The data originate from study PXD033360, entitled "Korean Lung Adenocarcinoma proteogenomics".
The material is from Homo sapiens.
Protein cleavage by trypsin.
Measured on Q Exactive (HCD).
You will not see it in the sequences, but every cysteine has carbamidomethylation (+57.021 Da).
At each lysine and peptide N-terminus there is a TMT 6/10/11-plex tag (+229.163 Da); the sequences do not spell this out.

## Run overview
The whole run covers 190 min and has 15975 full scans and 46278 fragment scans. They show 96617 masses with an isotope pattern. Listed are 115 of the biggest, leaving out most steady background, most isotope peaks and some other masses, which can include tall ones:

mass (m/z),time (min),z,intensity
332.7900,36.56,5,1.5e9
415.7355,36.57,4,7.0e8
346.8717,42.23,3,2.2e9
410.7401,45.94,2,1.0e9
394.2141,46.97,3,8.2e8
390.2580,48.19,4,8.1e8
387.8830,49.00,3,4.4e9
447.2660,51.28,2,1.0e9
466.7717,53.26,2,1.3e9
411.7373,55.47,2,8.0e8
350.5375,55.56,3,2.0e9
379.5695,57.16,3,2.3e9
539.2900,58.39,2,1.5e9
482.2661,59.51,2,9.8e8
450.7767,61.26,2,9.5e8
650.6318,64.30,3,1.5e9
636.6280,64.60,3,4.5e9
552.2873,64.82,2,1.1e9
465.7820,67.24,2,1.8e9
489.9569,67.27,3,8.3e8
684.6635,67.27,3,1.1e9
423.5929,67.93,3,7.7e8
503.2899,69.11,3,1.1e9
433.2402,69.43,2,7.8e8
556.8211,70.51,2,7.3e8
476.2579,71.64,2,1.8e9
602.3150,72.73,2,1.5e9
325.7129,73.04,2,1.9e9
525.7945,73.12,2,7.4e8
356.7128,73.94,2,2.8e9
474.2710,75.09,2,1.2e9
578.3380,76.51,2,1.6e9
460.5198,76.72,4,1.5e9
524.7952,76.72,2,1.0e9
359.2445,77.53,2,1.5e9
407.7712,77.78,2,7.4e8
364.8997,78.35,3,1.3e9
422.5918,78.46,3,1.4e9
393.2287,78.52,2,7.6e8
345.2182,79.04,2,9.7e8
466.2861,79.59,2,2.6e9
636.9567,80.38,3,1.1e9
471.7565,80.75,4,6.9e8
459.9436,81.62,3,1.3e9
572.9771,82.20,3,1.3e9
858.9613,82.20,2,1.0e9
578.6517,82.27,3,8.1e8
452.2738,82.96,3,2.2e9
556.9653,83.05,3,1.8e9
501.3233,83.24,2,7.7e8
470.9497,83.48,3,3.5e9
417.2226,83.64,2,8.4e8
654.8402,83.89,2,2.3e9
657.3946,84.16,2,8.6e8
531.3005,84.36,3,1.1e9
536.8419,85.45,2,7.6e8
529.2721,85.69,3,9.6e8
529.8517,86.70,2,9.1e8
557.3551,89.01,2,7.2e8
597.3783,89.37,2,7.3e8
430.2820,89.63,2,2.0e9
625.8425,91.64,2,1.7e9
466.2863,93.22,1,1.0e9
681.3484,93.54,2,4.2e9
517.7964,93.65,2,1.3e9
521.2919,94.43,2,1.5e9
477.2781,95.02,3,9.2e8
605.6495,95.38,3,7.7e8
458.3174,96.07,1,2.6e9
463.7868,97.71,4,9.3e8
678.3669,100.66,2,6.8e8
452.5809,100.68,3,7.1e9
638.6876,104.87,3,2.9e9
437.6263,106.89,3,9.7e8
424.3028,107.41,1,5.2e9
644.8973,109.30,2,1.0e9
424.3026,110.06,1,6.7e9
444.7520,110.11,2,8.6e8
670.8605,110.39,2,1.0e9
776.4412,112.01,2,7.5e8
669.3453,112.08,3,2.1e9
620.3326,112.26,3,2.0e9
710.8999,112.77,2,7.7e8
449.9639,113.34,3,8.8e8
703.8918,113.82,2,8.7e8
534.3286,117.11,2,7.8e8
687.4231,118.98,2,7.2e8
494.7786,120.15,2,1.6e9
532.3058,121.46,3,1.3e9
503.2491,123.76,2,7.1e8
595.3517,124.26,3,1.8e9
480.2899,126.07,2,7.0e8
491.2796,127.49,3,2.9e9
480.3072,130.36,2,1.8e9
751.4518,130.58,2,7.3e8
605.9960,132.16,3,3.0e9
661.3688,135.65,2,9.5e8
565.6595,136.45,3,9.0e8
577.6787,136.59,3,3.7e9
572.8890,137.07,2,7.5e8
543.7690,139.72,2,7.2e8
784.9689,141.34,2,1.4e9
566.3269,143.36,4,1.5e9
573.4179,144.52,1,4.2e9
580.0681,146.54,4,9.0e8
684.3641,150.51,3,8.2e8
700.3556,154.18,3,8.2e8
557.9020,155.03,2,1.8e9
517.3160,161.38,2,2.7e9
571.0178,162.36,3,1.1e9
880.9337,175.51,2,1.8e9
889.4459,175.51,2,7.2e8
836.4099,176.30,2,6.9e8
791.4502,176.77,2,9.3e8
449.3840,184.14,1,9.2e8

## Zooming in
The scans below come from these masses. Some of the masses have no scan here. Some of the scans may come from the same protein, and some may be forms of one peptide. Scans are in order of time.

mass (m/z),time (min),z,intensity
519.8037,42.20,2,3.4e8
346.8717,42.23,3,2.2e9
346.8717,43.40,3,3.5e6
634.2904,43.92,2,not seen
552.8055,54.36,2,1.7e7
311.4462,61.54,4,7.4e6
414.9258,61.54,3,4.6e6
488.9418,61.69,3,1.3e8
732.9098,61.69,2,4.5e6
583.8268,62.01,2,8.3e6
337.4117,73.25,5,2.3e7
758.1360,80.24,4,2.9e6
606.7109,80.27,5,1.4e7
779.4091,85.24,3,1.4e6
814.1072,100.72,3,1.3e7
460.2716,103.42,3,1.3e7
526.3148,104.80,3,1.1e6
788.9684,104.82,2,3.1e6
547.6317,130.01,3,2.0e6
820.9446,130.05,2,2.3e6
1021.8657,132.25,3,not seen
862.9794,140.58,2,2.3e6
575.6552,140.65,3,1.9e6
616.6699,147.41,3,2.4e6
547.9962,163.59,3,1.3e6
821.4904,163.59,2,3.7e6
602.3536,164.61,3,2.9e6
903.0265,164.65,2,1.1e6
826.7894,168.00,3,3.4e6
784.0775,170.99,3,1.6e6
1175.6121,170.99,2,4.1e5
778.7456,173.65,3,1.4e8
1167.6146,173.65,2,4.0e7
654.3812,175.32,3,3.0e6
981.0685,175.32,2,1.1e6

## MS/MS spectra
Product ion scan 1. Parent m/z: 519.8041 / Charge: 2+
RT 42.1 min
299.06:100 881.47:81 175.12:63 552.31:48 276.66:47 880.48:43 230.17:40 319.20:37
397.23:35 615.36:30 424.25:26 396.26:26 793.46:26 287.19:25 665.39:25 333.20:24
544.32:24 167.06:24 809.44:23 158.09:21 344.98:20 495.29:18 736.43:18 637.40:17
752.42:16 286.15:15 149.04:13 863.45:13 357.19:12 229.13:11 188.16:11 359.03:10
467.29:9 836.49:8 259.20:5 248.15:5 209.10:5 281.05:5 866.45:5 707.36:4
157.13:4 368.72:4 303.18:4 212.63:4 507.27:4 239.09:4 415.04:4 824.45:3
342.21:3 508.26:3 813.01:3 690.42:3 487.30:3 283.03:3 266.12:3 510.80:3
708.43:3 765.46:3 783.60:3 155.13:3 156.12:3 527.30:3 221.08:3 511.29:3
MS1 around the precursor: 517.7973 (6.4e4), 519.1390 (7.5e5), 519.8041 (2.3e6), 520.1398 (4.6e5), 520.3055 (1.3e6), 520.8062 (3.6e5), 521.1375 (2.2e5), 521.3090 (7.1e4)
Ions assigned:
y(1)	175.12
y(3)	303.18
y(5)	487.30
y(6)	544.32
y(7)	615.36
y(8)	752.42
b(1)	287.19
b(2)	424.25
b(3)	495.29
b(4)	552.31
b(4)(2+)	276.66
b(5)	665.39
b(5)(2+)	333.20
b(6)	736.43
b(6)(2+)	368.72
b(7)	793.46
b(7)(2+)	397.23
y(1)-NH3	158.09
y(2)-NH3	229.13
y(3)-NH3	286.15
y(4)-NH3	357.19
y(6)-NH3	527.30
a(1)	259.20
a(2)	396.26
a(3)	467.29
a(5)	637.40
a(6)	708.43
a(7)	765.46
precursor-H2O(2+)	510.80
precursor-NH3(2+)	511.29
internal HA	209.10
internal HAG	266.12
whole tag	230.17
ID: GHAGLAGAR
Confidence: almost certain, 99%

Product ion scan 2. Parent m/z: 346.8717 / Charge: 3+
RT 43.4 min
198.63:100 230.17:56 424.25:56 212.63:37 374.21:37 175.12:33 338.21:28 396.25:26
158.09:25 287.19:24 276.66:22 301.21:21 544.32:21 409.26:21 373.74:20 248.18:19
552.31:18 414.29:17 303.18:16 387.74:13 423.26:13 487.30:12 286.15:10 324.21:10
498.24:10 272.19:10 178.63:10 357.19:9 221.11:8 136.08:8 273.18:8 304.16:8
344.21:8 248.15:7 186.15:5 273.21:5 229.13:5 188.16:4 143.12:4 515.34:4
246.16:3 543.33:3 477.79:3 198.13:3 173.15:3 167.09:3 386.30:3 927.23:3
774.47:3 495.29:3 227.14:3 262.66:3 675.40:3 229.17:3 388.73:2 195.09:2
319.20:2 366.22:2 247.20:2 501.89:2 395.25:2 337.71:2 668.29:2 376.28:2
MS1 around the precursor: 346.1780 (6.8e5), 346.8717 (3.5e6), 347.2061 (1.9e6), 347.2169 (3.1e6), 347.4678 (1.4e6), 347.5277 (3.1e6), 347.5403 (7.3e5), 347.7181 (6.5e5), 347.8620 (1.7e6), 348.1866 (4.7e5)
Same neutral mass as scan 1, in a different charge state. Shared peaks include that scan's b(2), b(3), b(4), b(4)(2+), y(1), y(3), y(5) and y(6).
Ions assigned:
y(1)	175.12
y(2)	246.16
y(3)	303.18
y(4)	374.21
y(5)	487.30
y(6)	544.32
b(1)	287.19
b(2)	424.25
b(2)(2+)	212.63
b(3)	495.29
b(3)(2+)	248.15
b(4)	552.31
b(4)(2+)	276.66
y(1)-NH3	158.09
y(2)-NH3	229.13
y(3)-NH3	286.15
y(4)-NH3	357.19
a(2)	396.25
whole tag	230.17
ID: GHAGLAGAR
Confidence: almost certain, 99%

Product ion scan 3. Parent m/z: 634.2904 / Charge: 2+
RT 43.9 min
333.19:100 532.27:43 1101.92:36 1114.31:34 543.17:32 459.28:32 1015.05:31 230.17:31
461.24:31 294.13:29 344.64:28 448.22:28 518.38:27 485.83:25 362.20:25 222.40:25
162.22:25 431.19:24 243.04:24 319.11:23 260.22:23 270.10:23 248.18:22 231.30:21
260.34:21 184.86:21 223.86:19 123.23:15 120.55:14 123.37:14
Ions assigned:
y(3)	333.19
y(4)	448.22
b(2)	461.24
b(3)	532.27
y(4)-NH3	431.19
a(1)	362.20
whole tag	230.17
ID: CAACQDASR
Confidence: highly likely, 95%

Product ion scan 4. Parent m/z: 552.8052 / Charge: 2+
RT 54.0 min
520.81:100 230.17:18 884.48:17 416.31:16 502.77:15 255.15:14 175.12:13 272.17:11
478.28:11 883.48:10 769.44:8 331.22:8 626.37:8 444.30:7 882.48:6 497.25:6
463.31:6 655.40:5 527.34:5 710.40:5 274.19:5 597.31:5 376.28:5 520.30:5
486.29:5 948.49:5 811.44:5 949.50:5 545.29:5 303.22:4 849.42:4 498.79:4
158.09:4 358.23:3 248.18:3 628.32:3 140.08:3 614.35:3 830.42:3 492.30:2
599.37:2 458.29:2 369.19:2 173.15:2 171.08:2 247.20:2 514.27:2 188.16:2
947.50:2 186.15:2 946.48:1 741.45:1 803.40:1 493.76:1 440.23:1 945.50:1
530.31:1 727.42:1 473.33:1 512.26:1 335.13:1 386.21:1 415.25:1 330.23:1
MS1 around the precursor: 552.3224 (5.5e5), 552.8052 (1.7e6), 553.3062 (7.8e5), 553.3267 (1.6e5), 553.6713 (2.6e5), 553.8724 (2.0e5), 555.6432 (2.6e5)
Ions assigned:
y(1)	175.12
y(2)	272.17
y(3)	386.21
y(4)	514.27
b(1)	331.22
b(2)	444.30
y(1)-NH3	158.09
y(2)-NH3	255.15
y(3)-NH3	369.19
y(4)-NH3	497.25
y(5)-CH4SO	597.31
y(6)-CH4SO	710.40
b(3)-CH4SO	527.34
b(4)-CH4SO	655.40
b(5)-CH4SO	769.44
a(1)	303.22
a(2)	416.31
precursor-CH4SO(2+)	520.81
whole tag	230.17
ID: TIM(+15.99)QNPR
Confidence: almost certain, 99%

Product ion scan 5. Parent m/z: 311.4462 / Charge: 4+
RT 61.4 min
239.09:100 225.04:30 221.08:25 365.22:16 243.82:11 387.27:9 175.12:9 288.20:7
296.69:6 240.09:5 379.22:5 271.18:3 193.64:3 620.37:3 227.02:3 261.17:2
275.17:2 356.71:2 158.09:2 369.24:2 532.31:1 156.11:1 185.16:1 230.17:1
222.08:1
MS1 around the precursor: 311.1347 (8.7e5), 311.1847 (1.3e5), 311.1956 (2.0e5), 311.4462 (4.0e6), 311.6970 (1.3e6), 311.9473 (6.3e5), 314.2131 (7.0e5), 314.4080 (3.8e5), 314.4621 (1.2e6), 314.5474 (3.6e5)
Ions assigned:
y(1)	175.12
y(2)	288.20
y(3)	387.27
b(1)(2+)	193.64
b(2)(2+)	275.17
b(3)	620.37
b(4)(2+)	379.22
y(1)-NH3	158.09
y(2)-NH3	271.18
b(2)-NH3	532.31
whole tag	230.17
ID: RYAHVVLR
Confidence: almost certain, 99%

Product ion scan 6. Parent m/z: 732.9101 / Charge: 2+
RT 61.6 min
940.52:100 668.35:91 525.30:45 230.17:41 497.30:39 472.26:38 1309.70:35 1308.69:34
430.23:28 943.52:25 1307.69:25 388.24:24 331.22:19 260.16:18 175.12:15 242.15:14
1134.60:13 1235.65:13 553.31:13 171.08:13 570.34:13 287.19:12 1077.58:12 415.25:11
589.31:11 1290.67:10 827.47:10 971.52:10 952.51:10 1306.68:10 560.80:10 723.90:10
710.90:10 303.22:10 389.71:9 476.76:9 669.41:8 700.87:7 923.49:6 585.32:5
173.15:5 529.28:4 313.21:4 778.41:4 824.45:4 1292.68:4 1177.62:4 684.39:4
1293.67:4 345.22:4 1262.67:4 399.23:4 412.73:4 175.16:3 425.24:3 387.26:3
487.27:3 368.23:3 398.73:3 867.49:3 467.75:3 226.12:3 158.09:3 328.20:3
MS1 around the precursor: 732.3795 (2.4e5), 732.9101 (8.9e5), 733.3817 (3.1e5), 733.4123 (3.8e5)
Ions assigned:
y(1)	175.12
y(3)	345.22
y(6)	570.34
y(7)	669.41
y(9)	827.47
y(10)	940.52
y(11)	1077.58
y(12)	1134.60
b(1)	331.22
b(2)	388.24
b(3)	525.30
b(8)	952.51
b(8)(2+)	476.76
b(10)(2+)	560.80
b(11)	1177.62
b(11)(2+)	589.31
y(1)-NH3	158.09
y(3)-NH3	328.20
y(4)-NH3	399.23
y(6)-NH3	553.31
y(10)-NH3	923.49
b(6)-H2O	778.41
b(6)-H2O(2+)	389.71
b(8)-H2O(2+)	467.75
a(1)	303.22
a(3)	497.30
precursor-H2O(2+)	723.90
internal P(+15.99)G	171.08
internal GPA	226.12
internal AGI	242.15
whole tag	230.17
ID: TGHP(+15.99)GTVGPAGIR
Confidence: highly likely, 90%

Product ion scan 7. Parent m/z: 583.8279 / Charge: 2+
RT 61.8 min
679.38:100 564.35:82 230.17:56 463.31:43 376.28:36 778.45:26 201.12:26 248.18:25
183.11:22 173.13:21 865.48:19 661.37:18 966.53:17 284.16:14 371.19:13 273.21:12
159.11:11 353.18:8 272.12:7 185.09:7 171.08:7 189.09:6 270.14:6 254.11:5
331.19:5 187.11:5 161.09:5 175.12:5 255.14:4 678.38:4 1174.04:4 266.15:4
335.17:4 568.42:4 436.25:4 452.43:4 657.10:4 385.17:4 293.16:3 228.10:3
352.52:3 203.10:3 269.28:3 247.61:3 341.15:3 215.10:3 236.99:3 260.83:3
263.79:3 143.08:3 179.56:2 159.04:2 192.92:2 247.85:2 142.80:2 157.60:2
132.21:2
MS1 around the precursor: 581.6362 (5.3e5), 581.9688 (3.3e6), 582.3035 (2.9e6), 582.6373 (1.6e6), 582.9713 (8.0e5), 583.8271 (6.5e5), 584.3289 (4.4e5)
Ions assigned: no assignments
ID: no reliable match

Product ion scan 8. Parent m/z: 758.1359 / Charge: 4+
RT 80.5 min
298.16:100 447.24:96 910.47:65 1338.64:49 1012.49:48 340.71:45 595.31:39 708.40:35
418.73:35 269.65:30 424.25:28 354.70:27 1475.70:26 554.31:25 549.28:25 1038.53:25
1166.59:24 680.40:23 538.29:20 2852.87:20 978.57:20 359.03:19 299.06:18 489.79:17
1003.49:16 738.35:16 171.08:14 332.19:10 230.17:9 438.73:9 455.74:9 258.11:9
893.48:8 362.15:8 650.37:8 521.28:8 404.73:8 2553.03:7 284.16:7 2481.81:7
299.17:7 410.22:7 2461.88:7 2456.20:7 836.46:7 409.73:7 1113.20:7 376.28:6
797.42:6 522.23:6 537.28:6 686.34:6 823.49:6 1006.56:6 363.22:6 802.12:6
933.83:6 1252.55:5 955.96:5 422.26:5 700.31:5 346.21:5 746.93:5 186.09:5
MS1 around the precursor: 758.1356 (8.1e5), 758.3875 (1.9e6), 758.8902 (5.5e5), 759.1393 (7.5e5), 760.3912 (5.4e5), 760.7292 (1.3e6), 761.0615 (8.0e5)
Ions assigned:
y(6)	554.31
y(9)	797.42
y(10)	910.47
y(10)(2+)	455.74
y(12)	1038.53
y(13)	1166.59
y(15)	1338.64
y(16)	1475.70
y(16)(2+)	738.35
y(21)(2+)	955.96
y(22)(2+)	1012.49
b(2)	424.25
b(3)	538.29
b(3)(2+)	269.65
b(4)	595.31
b(4)(2+)	298.16
b(5)	708.40
b(5)(2+)	354.70
b(6)	836.46
b(6)(2+)	418.73
b(7)	893.48
b(7)(2+)	447.24
b(8)	1006.56
y(6)-NH3	537.28
y(22)-H2O(2+)	1003.49
b(6)-H2O(2+)	409.73
b(6)-NH3(2+)	410.22
b(7)-NH3(2+)	438.73
a(5)	680.40
a(8)	978.57
internal P(+15.99)G	171.08
internal QG	186.09
internal P(+15.99)GS	258.11
internal GLP(+15.99)	284.16
internal GLQ	299.17
internal P(+15.99)GIAGH	549.28
whole tag	230.17
ID: GHNGLQGLP(+15.99)GIAGHHGDQGAP(+15.99)GSVGPAGPR
Confidence: highly likely, 85%

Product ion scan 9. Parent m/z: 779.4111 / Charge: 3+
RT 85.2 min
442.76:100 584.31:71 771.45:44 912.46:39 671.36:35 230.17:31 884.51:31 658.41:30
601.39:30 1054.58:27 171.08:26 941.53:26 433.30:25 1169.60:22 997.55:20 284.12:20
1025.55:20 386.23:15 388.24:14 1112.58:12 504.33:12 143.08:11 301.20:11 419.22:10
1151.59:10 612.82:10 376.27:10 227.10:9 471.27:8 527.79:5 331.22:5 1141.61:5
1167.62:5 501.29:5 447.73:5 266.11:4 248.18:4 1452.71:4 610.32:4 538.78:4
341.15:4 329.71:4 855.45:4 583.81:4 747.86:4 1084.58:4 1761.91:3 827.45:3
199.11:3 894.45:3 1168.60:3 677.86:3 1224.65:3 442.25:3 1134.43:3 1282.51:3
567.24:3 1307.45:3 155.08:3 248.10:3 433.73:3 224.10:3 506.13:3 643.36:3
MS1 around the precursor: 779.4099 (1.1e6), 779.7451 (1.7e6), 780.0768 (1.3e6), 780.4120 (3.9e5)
Ions assigned:
y(1)	376.27
y(2)	433.30
y(3)	504.33
y(4)	601.39
y(4)(2+)	301.20
y(5)	658.41
y(5)(2+)	329.71
y(6)	771.45
y(6)(2+)	386.23
y(7)	884.51
y(7)(2+)	442.76
y(8)	941.53
y(8)(2+)	471.27
y(9)	1054.58
y(9)(2+)	527.79
y(10)	1167.62
y(10)(2+)	584.31
y(11)	1224.65
y(11)(2+)	612.82
b(1)	331.22
b(2)	388.24
b(3)	501.29
b(5)	671.36
b(7)	855.45
b(8)	912.46
b(9)	1025.55
b(10)	1112.58
b(11)	1169.60
b(14)	1452.71
b(8)-H2O	894.45
b(11)-H2O	1151.59
a(5)	643.36
a(7)	827.45
a(9)	997.55
a(10)	1084.58
a(11)	1141.61
precursor(2+)	1168.60
internal GP(+15.99)-CO	143.08
internal GP	155.08
internal GP(+15.99)	171.08
internal P(+15.99)P(+15.99)-CO	199.11
internal P(+15.99)P(+15.99)	227.10
internal GP(+15.99)P(+15.99)	284.12
internal GP(+15.99)P(+15.99)G	341.15
internal P(+15.99)P(+15.99)GP(+15.99)P(+15.99)G	567.24
whole tag	230.17
ID: TGP(+15.99)P(+15.99)GPSGISGP(+15.99)P(+15.99)GP(+15.99)P(+15.99)GPAGK
Confidence: more likely than not, 75%

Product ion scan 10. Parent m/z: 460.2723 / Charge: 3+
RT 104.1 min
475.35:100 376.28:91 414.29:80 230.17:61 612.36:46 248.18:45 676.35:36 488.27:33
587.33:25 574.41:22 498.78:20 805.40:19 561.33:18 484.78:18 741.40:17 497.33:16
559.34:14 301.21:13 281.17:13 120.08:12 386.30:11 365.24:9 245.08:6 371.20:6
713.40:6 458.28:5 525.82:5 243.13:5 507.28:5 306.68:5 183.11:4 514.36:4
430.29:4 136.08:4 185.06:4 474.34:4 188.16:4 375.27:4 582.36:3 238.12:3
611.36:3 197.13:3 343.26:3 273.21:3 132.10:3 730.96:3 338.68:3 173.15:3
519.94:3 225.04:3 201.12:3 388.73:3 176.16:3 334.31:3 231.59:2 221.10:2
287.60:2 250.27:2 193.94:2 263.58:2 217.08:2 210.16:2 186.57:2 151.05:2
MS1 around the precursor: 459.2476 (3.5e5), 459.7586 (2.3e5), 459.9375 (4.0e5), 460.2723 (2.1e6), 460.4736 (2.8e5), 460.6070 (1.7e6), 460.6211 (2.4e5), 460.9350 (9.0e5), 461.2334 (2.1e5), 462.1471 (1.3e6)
Ions assigned:
y(1)	376.28
y(2)	475.35
y(3)	574.41
b(1)	301.21
b(2)	414.29
b(3)	561.33
b(4)	676.35
b(5)	805.40
b(3)-CH4SO	497.33
b(4)-CH4SO	612.36
b(5)-CH4SO	741.40
a(1)	273.21
a(2)	386.30
internal DE-CO	217.08
internal DE	245.08
whole tag	230.17
ID: ALM(+15.99)DEVVK
Confidence: almost certain, 99%

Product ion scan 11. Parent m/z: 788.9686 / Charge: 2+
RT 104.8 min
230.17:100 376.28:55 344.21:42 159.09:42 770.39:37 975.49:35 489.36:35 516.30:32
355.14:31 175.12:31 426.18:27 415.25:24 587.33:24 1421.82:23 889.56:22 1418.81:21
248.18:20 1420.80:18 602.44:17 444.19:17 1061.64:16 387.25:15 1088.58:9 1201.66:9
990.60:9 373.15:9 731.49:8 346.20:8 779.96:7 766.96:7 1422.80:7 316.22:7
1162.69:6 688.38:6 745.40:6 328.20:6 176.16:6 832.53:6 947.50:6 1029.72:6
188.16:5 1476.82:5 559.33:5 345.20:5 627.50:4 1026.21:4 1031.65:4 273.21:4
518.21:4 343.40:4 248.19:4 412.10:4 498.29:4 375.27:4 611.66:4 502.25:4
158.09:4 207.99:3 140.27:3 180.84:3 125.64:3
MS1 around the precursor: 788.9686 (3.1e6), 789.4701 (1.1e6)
Ions assigned:
y(1)	376.28
y(2)	489.36
y(3)	602.44
y(4)	731.49
y(5)	832.53
y(6)	889.56
y(7)	990.60
y(8)	1061.64
y(9)	1162.69
b(1)	344.21
b(2)	415.25
b(3)	516.30
b(4)	587.33
b(5)	688.38
b(6)	745.40
b(8)	975.49
b(9)	1088.58
b(10)	1201.66
b(3)-H2O	498.29
a(1)	316.22
a(2)	387.25
a(8)	947.50
precursor-H2O(2+)	779.96
whole tag	230.17
ID: NATATGTEILK
Confidence: almost certain, 99%

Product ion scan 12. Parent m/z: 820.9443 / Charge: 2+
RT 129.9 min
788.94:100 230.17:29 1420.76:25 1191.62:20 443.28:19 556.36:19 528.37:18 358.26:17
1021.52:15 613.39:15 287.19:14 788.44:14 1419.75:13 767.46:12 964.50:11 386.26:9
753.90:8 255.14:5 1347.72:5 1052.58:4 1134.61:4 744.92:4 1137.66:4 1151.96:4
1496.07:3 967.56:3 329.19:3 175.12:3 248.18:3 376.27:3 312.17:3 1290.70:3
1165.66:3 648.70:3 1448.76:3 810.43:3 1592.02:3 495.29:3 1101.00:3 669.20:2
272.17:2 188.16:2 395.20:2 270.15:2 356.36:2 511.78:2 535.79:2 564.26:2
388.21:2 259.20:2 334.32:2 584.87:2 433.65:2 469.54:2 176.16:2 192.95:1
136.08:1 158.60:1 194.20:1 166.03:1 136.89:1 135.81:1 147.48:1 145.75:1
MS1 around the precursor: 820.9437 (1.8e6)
Ions assigned:
y(1)	175.12
y(2)	272.17
y(3)	329.19
b(1)	287.19
b(2)	386.26
b(3)	443.28
b(4)	556.36
b(5)	613.39
b(7)	767.46
b(10)	1052.58
b(11)	1165.66
y(2)-NH3	255.14
y(3)-NH3	312.17
y(8)-CH4SO	810.43
y(10)-CH4SO	964.50
y(11)-CH4SO	1021.52
y(12)-CH4SO	1134.61
y(13)-CH4SO	1191.62
y(14)-CH4SO	1290.70
b(14)-H2O	1448.76
a(1)	259.20
a(2)	358.26
a(4)	528.37
a(11)	1137.66
precursor-CH4SO(2+)	788.94
whole tag	230.17
ID: GVGLGPGPMGLM(+15.99)GPR
Confidence: almost certain, 98%

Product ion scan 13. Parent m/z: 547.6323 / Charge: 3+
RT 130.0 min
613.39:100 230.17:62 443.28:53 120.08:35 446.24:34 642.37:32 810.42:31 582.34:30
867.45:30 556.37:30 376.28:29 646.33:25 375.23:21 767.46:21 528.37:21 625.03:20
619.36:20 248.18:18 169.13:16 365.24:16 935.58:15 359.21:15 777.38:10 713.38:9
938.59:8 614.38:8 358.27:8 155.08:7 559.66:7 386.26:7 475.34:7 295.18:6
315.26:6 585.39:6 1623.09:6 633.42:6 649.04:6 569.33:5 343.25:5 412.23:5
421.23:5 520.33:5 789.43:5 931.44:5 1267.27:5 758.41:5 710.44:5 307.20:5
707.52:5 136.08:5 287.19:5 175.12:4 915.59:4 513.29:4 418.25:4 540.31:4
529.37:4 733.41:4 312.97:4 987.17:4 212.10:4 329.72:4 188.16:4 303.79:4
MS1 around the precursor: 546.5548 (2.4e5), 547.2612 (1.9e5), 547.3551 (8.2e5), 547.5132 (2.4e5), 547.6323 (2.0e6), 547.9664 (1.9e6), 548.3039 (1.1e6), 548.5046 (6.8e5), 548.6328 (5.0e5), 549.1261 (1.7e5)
Same neutral mass as scan 12, in a different charge state and at about the same time. Shared peaks include that scan's b(1), b(2), b(3), b(4), b(5), b(7) and y(1).
Ions assigned:
y(1)	175.12
y(6)	646.33
y(7)	777.38
b(1)	287.19
b(2)	386.26
b(3)	443.28
b(4)	556.37
b(5)	613.39
b(6)	710.44
b(7)	767.46
y(4)-CH4SO	412.23
y(6)-CH4SO	582.34
y(7)-CH4SO	713.38
y(8)-CH4SO	810.42
y(9)-CH4SO	867.45
a(2)	358.27
a(4)	528.37
a(5)	585.39
internal GPG	212.10
whole tag	230.17
ID: GVGLGPGPMGLM(+15.99)GPR
Confidence: almost certain, 98%

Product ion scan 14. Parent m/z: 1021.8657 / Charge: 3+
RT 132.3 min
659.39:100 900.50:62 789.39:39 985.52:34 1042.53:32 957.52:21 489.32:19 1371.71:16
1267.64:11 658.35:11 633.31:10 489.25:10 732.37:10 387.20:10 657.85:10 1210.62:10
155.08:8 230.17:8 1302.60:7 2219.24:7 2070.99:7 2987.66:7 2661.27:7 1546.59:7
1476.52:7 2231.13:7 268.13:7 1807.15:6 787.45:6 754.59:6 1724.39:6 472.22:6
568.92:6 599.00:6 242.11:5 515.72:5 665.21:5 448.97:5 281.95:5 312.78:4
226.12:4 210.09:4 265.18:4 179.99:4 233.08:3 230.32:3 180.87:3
Ions assigned:
y(2)	489.32
y(4)	659.39
y(6)	787.45
y(7)	900.50
y(11)(2+)	657.85
y(12)	1371.71
b(3)	489.25
b(5)	633.31
b(6)	732.37
b(7)	789.39
b(9)	985.52
b(10)	1042.53
b(12)	1210.62
b(13)	1267.64
a(9)	957.52
internal GP	155.08
internal GPA	226.12
internal P(+15.99)GA	242.11
internal GPP(+15.99)	268.13
whole tag	230.17
y(11)(2+)+i	658.35
ID: GSDGSVGPVGPAGPIGSAGPP(+15.99)GFP(+15.99)GAP(+15.99)GP(+15.99)K
Confidence: less likely, 35%

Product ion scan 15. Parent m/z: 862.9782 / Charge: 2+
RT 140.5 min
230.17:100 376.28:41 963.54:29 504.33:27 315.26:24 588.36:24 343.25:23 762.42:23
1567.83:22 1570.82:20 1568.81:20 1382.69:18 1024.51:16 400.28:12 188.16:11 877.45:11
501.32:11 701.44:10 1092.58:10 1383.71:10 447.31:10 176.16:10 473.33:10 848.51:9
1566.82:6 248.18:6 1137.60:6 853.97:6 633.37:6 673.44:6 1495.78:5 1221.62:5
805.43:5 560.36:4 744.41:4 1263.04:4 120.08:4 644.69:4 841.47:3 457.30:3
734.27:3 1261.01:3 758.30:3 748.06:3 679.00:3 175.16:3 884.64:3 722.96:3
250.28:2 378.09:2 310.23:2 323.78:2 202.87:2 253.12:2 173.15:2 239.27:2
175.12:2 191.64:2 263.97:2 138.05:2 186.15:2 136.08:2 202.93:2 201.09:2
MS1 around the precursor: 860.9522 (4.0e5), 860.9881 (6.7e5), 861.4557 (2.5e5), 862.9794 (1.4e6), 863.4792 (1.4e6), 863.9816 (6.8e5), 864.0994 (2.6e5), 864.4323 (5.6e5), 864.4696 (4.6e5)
Ions assigned:
y(1)	376.28
y(2)	447.31
y(3)	504.33
y(4)	633.37
y(5)	762.42
y(6)	877.45
y(7)	1024.51
y(8)	1137.60
y(11)	1382.69
b(1)	343.25
b(2)	400.28
b(3)	501.32
b(4)	588.36
b(5)	701.44
b(6)	848.51
b(7)	963.54
b(8)	1092.58
b(9)	1221.62
y(5)-H2O	744.41
a(1)	315.26
a(3)	473.33
a(4)	560.36
a(5)	673.44
precursor-H2O(2+)	853.97
imm F	120.08
whole tag	230.17
ID: IGTSLFDEEGAK
Confidence: almost certain, 99%

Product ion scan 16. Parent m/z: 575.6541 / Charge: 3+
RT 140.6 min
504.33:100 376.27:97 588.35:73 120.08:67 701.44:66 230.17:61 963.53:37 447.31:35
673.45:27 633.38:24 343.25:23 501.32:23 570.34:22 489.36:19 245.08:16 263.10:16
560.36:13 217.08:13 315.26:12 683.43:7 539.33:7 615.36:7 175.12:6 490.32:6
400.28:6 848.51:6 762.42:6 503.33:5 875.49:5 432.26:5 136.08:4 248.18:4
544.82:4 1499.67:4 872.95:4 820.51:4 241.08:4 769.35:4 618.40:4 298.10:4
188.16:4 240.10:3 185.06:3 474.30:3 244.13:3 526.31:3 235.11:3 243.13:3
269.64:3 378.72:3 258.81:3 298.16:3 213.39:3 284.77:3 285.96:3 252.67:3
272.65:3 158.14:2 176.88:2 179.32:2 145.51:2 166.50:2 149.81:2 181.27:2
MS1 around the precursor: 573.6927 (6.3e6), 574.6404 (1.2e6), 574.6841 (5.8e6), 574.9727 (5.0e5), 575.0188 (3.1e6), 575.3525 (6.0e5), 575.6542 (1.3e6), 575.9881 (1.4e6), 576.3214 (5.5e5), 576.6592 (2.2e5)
Same neutral mass as scan 15, at another charge and at about the same time. Shared peaks include scan 15's b(5), b(6), b(7), y(1), y(2), y(3), y(4) and y(5).
Ions assigned:
y(1)	376.27
y(2)	447.31
y(3)	504.33
y(3)(2+)	252.67
y(4)	633.38
y(5)	762.42
b(1)	343.25
b(2)	400.28
b(3)	501.32
b(4)	588.35
b(5)	701.44
b(6)	848.51
b(7)	963.53
y(4)-H2O	615.36
b(4)-H2O	570.34
b(5)-H2O	683.43
a(1)	315.26
a(4)	560.36
a(5)	673.45
a(6)	820.51
internal DE-CO	217.08
internal FD-CO	235.11
internal DE	245.08
internal FD	263.10
imm F	120.08
whole tag	230.17
ID: IGTSLFDEEGAK
Confidence: almost certain, 99%

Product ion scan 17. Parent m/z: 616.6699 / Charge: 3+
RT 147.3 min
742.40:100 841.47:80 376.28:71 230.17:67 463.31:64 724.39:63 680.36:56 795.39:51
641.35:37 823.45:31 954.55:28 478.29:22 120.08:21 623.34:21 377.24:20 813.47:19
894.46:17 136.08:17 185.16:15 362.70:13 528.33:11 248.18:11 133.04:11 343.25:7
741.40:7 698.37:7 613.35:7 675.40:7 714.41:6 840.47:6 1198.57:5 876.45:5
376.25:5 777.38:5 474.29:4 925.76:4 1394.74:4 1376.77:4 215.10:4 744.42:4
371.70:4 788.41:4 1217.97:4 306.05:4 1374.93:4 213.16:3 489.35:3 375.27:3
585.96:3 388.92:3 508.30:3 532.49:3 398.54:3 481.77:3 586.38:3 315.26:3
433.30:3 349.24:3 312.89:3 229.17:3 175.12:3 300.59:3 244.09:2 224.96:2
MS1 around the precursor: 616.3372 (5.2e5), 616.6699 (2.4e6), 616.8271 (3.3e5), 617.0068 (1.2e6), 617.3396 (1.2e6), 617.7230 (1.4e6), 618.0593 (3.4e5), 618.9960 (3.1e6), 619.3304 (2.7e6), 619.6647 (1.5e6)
Ions assigned:
y(1)	376.28
y(2)	463.31
y(3)	623.34
y(4)	680.36
y(5)	795.39
y(6)	894.46
b(1)	377.24
b(2)	478.29
b(3)	641.35
b(4)	742.40
b(5)	841.47
b(6)	954.55
y(5)-H2O	777.38
y(6)-H2O	876.45
b(4)-H2O	724.39
b(5)-H2O	823.45
a(1)	349.24
a(3)	613.35
a(4)	714.41
a(5)	813.47
internal VL-CO	185.16
internal VL	213.16
internal VD	215.10
imm F	120.08
imm C(cam)	133.04
imm Y	136.08
whole tag	230.17
ID: FTYTVLVDGCSK
Confidence: almost certain, 99%

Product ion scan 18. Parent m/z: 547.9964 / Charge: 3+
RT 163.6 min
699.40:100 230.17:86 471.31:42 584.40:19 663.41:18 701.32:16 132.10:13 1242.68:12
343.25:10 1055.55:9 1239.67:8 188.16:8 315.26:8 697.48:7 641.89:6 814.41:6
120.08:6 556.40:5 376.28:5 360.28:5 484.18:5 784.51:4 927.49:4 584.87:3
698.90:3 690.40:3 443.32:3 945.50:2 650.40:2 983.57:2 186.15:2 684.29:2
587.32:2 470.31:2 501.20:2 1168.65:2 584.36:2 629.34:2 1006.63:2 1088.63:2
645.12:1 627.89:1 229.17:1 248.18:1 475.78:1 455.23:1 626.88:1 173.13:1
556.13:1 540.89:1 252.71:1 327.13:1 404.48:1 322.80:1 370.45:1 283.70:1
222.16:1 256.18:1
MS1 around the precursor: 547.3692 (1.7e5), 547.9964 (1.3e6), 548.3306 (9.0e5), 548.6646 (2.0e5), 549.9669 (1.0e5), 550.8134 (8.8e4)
Ions assigned:
y(1)	132.10
y(8)	945.50
b(1)	343.25
b(2)	471.31
b(3)	584.40
b(4)	697.48
b(5)	784.51
b(8)(2+)	584.87
b(9)(2+)	641.89
b(10)(2+)	699.40
y(8)-H2O	927.49
b(10)-H2O(2+)	690.40
a(1)	315.26
a(2)	443.32
a(3)	556.40
internal LSLR	470.31
internal RDND	501.20
whole tag	230.17
ID: LQILSLRDNDLI
Confidence: almost certain, 99%

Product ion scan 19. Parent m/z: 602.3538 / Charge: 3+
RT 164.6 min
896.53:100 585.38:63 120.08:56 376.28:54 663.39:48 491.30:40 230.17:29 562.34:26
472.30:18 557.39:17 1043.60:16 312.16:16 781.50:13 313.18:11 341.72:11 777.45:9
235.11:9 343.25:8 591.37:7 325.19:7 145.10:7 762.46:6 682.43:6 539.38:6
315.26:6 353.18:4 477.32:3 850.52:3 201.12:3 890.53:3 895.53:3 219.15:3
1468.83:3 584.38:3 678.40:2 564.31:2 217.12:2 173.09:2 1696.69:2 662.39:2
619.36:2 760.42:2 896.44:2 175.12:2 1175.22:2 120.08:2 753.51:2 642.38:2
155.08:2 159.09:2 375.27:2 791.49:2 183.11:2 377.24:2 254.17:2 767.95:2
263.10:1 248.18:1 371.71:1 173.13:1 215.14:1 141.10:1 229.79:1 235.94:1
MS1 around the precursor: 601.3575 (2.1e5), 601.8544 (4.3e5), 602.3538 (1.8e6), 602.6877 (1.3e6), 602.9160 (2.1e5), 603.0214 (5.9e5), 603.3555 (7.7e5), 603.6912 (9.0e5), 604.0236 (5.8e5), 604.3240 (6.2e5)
Ions assigned:
y(1)	376.28
y(2)	491.30
y(3)	562.34
y(4)	663.39
y(5)	762.46
b(1)	343.25
b(2)	472.30
b(3)	585.38
b(4)	682.43
b(5)	781.50
b(6)	896.53
b(7)	1043.60
a(1)	315.26
a(3)	557.39
internal TA-CO	145.10
internal TA-H2O	155.08
internal TA	173.09
internal VT-CO	173.13
internal VT-H2O	183.11
internal VT	201.12
internal DF-CO	235.11
internal DF	263.10
internal PVD	312.16
imm F	120.08
whole tag	230.17
ID: IT(+27.99)LPVDFVTADK
Confidence: highly likely, 90%

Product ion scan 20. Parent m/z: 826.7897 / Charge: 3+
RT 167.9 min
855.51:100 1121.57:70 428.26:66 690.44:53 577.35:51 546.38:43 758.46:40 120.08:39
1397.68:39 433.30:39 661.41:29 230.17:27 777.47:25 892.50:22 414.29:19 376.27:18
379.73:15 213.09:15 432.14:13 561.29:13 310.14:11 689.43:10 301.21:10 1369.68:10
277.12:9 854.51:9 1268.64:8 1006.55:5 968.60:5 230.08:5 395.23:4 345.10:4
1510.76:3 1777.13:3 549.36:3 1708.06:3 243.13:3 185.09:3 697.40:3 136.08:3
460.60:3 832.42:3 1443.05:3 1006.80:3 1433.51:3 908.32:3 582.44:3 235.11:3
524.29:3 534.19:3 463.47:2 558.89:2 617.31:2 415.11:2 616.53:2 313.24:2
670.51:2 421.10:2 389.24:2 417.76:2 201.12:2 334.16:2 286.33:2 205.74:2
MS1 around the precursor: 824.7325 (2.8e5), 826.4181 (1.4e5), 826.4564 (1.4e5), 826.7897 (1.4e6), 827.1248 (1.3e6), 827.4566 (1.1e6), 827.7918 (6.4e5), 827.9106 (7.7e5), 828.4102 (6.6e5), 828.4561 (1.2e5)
Ions assigned:
y(1)	376.27
y(2)	433.30
y(3)	546.38
y(4)	661.41
y(5)	758.46
y(5)(2+)	379.73
y(6)	855.51
y(6)(2+)	428.26
y(7)	968.60
b(1)	301.21
b(2)	414.29
b(3)	577.35
b(4)	690.44
b(5)	777.47
b(6)	892.50
b(8)	1121.57
b(9)	1268.64
b(10)	1397.68
b(11)	1510.76
a(3)	549.36
a(10)	1369.68
internal PD-CO	185.09
internal LS	201.12
internal PD	213.09
internal DN	230.08
internal EI	243.13
internal FE	277.12
internal PPD	310.14
internal DND	345.10
internal SDND	432.14
imm F	120.08
imm Y	136.08
whole tag	230.17
ID: ALYLSDNDFEILPPDIGK
Confidence: almost certain, 99%

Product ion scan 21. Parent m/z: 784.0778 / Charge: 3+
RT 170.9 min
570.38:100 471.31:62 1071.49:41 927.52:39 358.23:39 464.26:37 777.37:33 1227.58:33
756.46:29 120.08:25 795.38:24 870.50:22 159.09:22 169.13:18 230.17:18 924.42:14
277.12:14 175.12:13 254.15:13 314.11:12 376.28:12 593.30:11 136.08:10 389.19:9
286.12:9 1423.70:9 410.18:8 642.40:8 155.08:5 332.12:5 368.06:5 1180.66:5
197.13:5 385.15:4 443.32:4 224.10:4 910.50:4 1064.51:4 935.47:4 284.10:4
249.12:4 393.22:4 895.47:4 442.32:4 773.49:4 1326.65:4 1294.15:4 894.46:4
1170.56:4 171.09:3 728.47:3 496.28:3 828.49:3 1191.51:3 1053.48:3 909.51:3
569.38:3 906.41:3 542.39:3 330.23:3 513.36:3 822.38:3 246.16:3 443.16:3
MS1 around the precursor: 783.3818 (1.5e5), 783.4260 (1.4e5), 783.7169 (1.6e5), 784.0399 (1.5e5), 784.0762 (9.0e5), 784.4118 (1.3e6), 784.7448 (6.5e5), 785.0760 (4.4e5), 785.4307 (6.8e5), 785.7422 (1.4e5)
Ions assigned:
y(1)	175.12
y(2)	246.16
y(3)	393.22
y(4)	464.26
y(5)	593.30
y(6)	795.38
y(7)	924.42
y(8)	1071.49
y(9)	1170.56
y(10)	1227.58
y(11)	1326.65
y(12)	1423.70
b(1)	358.23
b(2)	471.31
b(3)	570.38
b(4)	756.46
b(5)	870.50
b(6)	927.52
b(9)	1180.66
y(6)-H2O	777.37
y(6)-H2O(2+)	389.19
y(7)-H2O	906.41
y(8)-H2O	1053.48
b(6)-H2O	909.51
b(6)-NH3	910.50
a(1)	330.23
a(2)	443.32
a(3)	542.39
a(4)	728.47
internal GP	155.08
internal PV-CO	169.13
internal PV	197.13
internal FE-CO	249.12
internal GPV	254.15
internal FE	277.12
internal EW(+15.99)-H2O	314.11
internal EW(+15.99)	332.12
imm F	120.08
imm W	159.09
whole tag	230.17
ID: QIVWNGPVGVFEW(+15.99)EAFAR
Confidence: highly likely, 90%

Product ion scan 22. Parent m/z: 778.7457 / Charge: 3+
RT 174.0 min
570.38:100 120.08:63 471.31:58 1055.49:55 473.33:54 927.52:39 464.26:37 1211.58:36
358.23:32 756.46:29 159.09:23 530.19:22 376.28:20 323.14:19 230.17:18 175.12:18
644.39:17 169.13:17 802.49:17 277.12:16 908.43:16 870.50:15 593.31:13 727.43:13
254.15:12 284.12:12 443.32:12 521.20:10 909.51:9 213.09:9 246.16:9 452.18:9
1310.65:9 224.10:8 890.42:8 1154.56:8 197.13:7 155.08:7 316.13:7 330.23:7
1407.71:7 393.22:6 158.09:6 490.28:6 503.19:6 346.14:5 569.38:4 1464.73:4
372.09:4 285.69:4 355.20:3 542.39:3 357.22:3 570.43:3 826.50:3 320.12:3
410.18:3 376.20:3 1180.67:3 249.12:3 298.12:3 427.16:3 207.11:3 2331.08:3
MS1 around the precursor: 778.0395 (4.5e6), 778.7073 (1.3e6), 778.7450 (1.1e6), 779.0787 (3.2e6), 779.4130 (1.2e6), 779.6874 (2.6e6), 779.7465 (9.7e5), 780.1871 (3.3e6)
Relative to scan 21, this peptide measures about 16.00 Da lighter. The peaks in common include scan 21's b(5), b(6), b(9), y(1), y(2), y(3), y(4) and y(5). Shifted by that mass: that scan's y(7) to 908.43, y(8) to 1055.49, y(9) to 1154.56, y(10) to 1211.58, y(11) to 1310.65.
Ions assigned:
y(1)	175.12
y(2)	246.16
y(3)	393.22
y(4)	464.26
y(5)	593.31
y(7)	908.43
y(8)	1055.49
y(9)	1154.56
y(10)	1211.58
y(11)	1310.65
y(12)	1407.71
y(13)	1464.73
b(1)	358.23
b(2)	471.31
b(3)	570.38
b(4)	756.46
b(5)	870.50
b(6)	927.52
b(9)	1180.67
y(1)-NH3	158.09
y(3)-NH3	376.20
y(7)-H2O	890.42
b(6)-H2O	909.51
a(1)	330.23
a(2)	443.32
a(3)	542.39
internal GP	155.08
internal PV-CO	169.13
internal PV	197.13
internal FE-CO	249.12
internal GPV	254.15
internal FE	277.12
internal EW-H2O	298.12
internal EW	316.13
imm F	120.08
imm W	159.09
whole tag	230.17
ID: QIVWNGPVGVFEWEAFAR
Confidence: almost certain, 99%

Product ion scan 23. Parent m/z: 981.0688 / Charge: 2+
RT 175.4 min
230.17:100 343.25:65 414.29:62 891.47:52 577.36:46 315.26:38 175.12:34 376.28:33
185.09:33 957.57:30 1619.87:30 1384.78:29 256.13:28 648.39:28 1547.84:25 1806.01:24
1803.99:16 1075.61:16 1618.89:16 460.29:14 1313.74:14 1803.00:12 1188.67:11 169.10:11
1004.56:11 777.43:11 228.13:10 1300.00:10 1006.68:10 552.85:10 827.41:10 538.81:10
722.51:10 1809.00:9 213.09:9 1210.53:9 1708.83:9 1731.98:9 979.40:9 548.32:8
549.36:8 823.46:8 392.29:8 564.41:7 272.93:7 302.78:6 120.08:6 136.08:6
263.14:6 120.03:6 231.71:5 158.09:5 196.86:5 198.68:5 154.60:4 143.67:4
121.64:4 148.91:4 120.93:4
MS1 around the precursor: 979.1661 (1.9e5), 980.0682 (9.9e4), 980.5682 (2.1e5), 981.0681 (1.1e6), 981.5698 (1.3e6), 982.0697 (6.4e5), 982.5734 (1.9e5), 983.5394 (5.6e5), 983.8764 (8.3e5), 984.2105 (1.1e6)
Ions assigned:
y(1)	175.12
y(4)	460.29
y(9)	957.57
y(12)	1313.74
y(13)	1384.78
y(14)	1547.84
y(15)	1618.89
b(1)	343.25
b(2)	414.29
b(3)	577.36
b(4)	648.39
b(5)	777.43
b(6)	891.47
b(7)	1004.56
b(8)	1075.61
b(9)	1188.67
y(1)-NH3	158.09
a(1)	315.26
a(3)	549.36
internal NI	228.13
imm Y	136.08
whole tag	230.17
ID: LAYAENIALLAETALR
Confidence: almost certain, 99%

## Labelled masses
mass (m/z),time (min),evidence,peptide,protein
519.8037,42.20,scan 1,GHAGLAGAR,COL1A2
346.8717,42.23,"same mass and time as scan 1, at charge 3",GHAGLAGAR,COL1A2
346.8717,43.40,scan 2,GHAGLAGAR,COL1A2
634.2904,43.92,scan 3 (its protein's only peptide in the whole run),CAACQDASR,DCAF15 (rests on one peptide)
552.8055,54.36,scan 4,TIM(+15.99)QNPR,RPS18
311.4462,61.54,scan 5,RYAHVVLR,RPS18
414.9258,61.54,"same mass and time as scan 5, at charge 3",RYAHVVLR,RPS18
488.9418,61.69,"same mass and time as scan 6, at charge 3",TGHP(+15.99)GTVGPAGIR,COL1A2
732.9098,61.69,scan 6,TGHP(+15.99)GTVGPAGIR,COL1A2
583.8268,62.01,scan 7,unknown,-
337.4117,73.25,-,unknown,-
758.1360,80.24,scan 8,GHNGLQGLP(+15.99)GIAGHHGDQGAP(+15.99)GSVGPAGPR,COL1A2
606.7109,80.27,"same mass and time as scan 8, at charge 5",GHNGLQGLP(+15.99)GIAGHHGDQGAP(+15.99)GSVGPAGPR,COL1A2
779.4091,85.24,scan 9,TGP(+15.99)P(+15.99)GPSGISGP(+15.99)P(+15.99)GP(+15.99)P(+15.99)GPAGK (uncertain),"COL1A2, if the peptide is right"
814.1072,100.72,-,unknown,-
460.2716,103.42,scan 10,ALM(+15.99)DEVVK,PGK1
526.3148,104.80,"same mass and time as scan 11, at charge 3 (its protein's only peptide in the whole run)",NATATGTEILK,NAE1 (rests on one peptide)
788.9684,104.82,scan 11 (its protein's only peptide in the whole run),NATATGTEILK,NAE1 (rests on one peptide)
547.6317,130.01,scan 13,GVGLGPGPMGLM(+15.99)GPR,COL1A2
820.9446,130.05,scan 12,GVGLGPGPMGLM(+15.99)GPR,COL1A2
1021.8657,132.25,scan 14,GSDGSVGPVGPAGPIGSAGPP(+15.99)GFP(+15.99)GAP(+15.99)GP(+15.99)K (only a guess),"COL1A2, if the peptide is right"
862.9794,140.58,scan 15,IGTSLFDEEGAK,PGK1
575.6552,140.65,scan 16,IGTSLFDEEGAK,PGK1
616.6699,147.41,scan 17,FTYTVLVDGCSK,COL1A2
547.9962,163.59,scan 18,LQILSLRDNDLI,RSU1
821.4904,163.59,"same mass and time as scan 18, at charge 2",LQILSLRDNDLI,RSU1
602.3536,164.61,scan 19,IT(+27.99)LPVDFVTADK,PGK1
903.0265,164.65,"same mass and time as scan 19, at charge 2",IT(+27.99)LPVDFVTADK,PGK1
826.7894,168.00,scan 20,ALYLSDNDFEILPPDIGK,RSU1
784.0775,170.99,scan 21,QIVWNGPVGVFEW(+15.99)EAFAR,PGK1
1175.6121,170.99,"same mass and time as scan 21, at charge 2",QIVWNGPVGVFEW(+15.99)EAFAR,PGK1
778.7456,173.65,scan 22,QIVWNGPVGVFEWEAFAR,PGK1
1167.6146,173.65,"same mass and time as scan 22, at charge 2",QIVWNGPVGVFEWEAFAR,PGK1
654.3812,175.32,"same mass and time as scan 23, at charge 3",LAYAENIALLAETALR,PIK3R4
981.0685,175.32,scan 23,LAYAENIALLAETALR,PIK3R4

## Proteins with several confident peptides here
- Scans 1, 2, 6, 8, 12, 13 and 17: 5 peptides of Collagen alpha-2(I) chain (COL1A2, P08123). These scans cover residues 85-99, 511-519, 1024-1053, 1068-1080 and 1308-1319 of its 1366 residues. Scans 9 and 14 may belong here too.
- Scans 4 and 5: 2 peptides of Small ribosomal subunit protein uS13 (RPS18, P62269). These scans cover residues 39-46 and 69-75 of its 152 residues.
- Scans 10, 15, 16, 19, 21 and 22: 4 peptides of Phosphoglycerate kinase 1 (PGK1, P00558). These scans cover residues 253-264, 280-291, 333-350 and 354-361 of its 417 residues.
- Scans 18 and 20: 2 peptides of Ras suppressor protein 1 (RSU1, Q15404). These scans cover residues 138-155 and 159-170 of its 277 residues.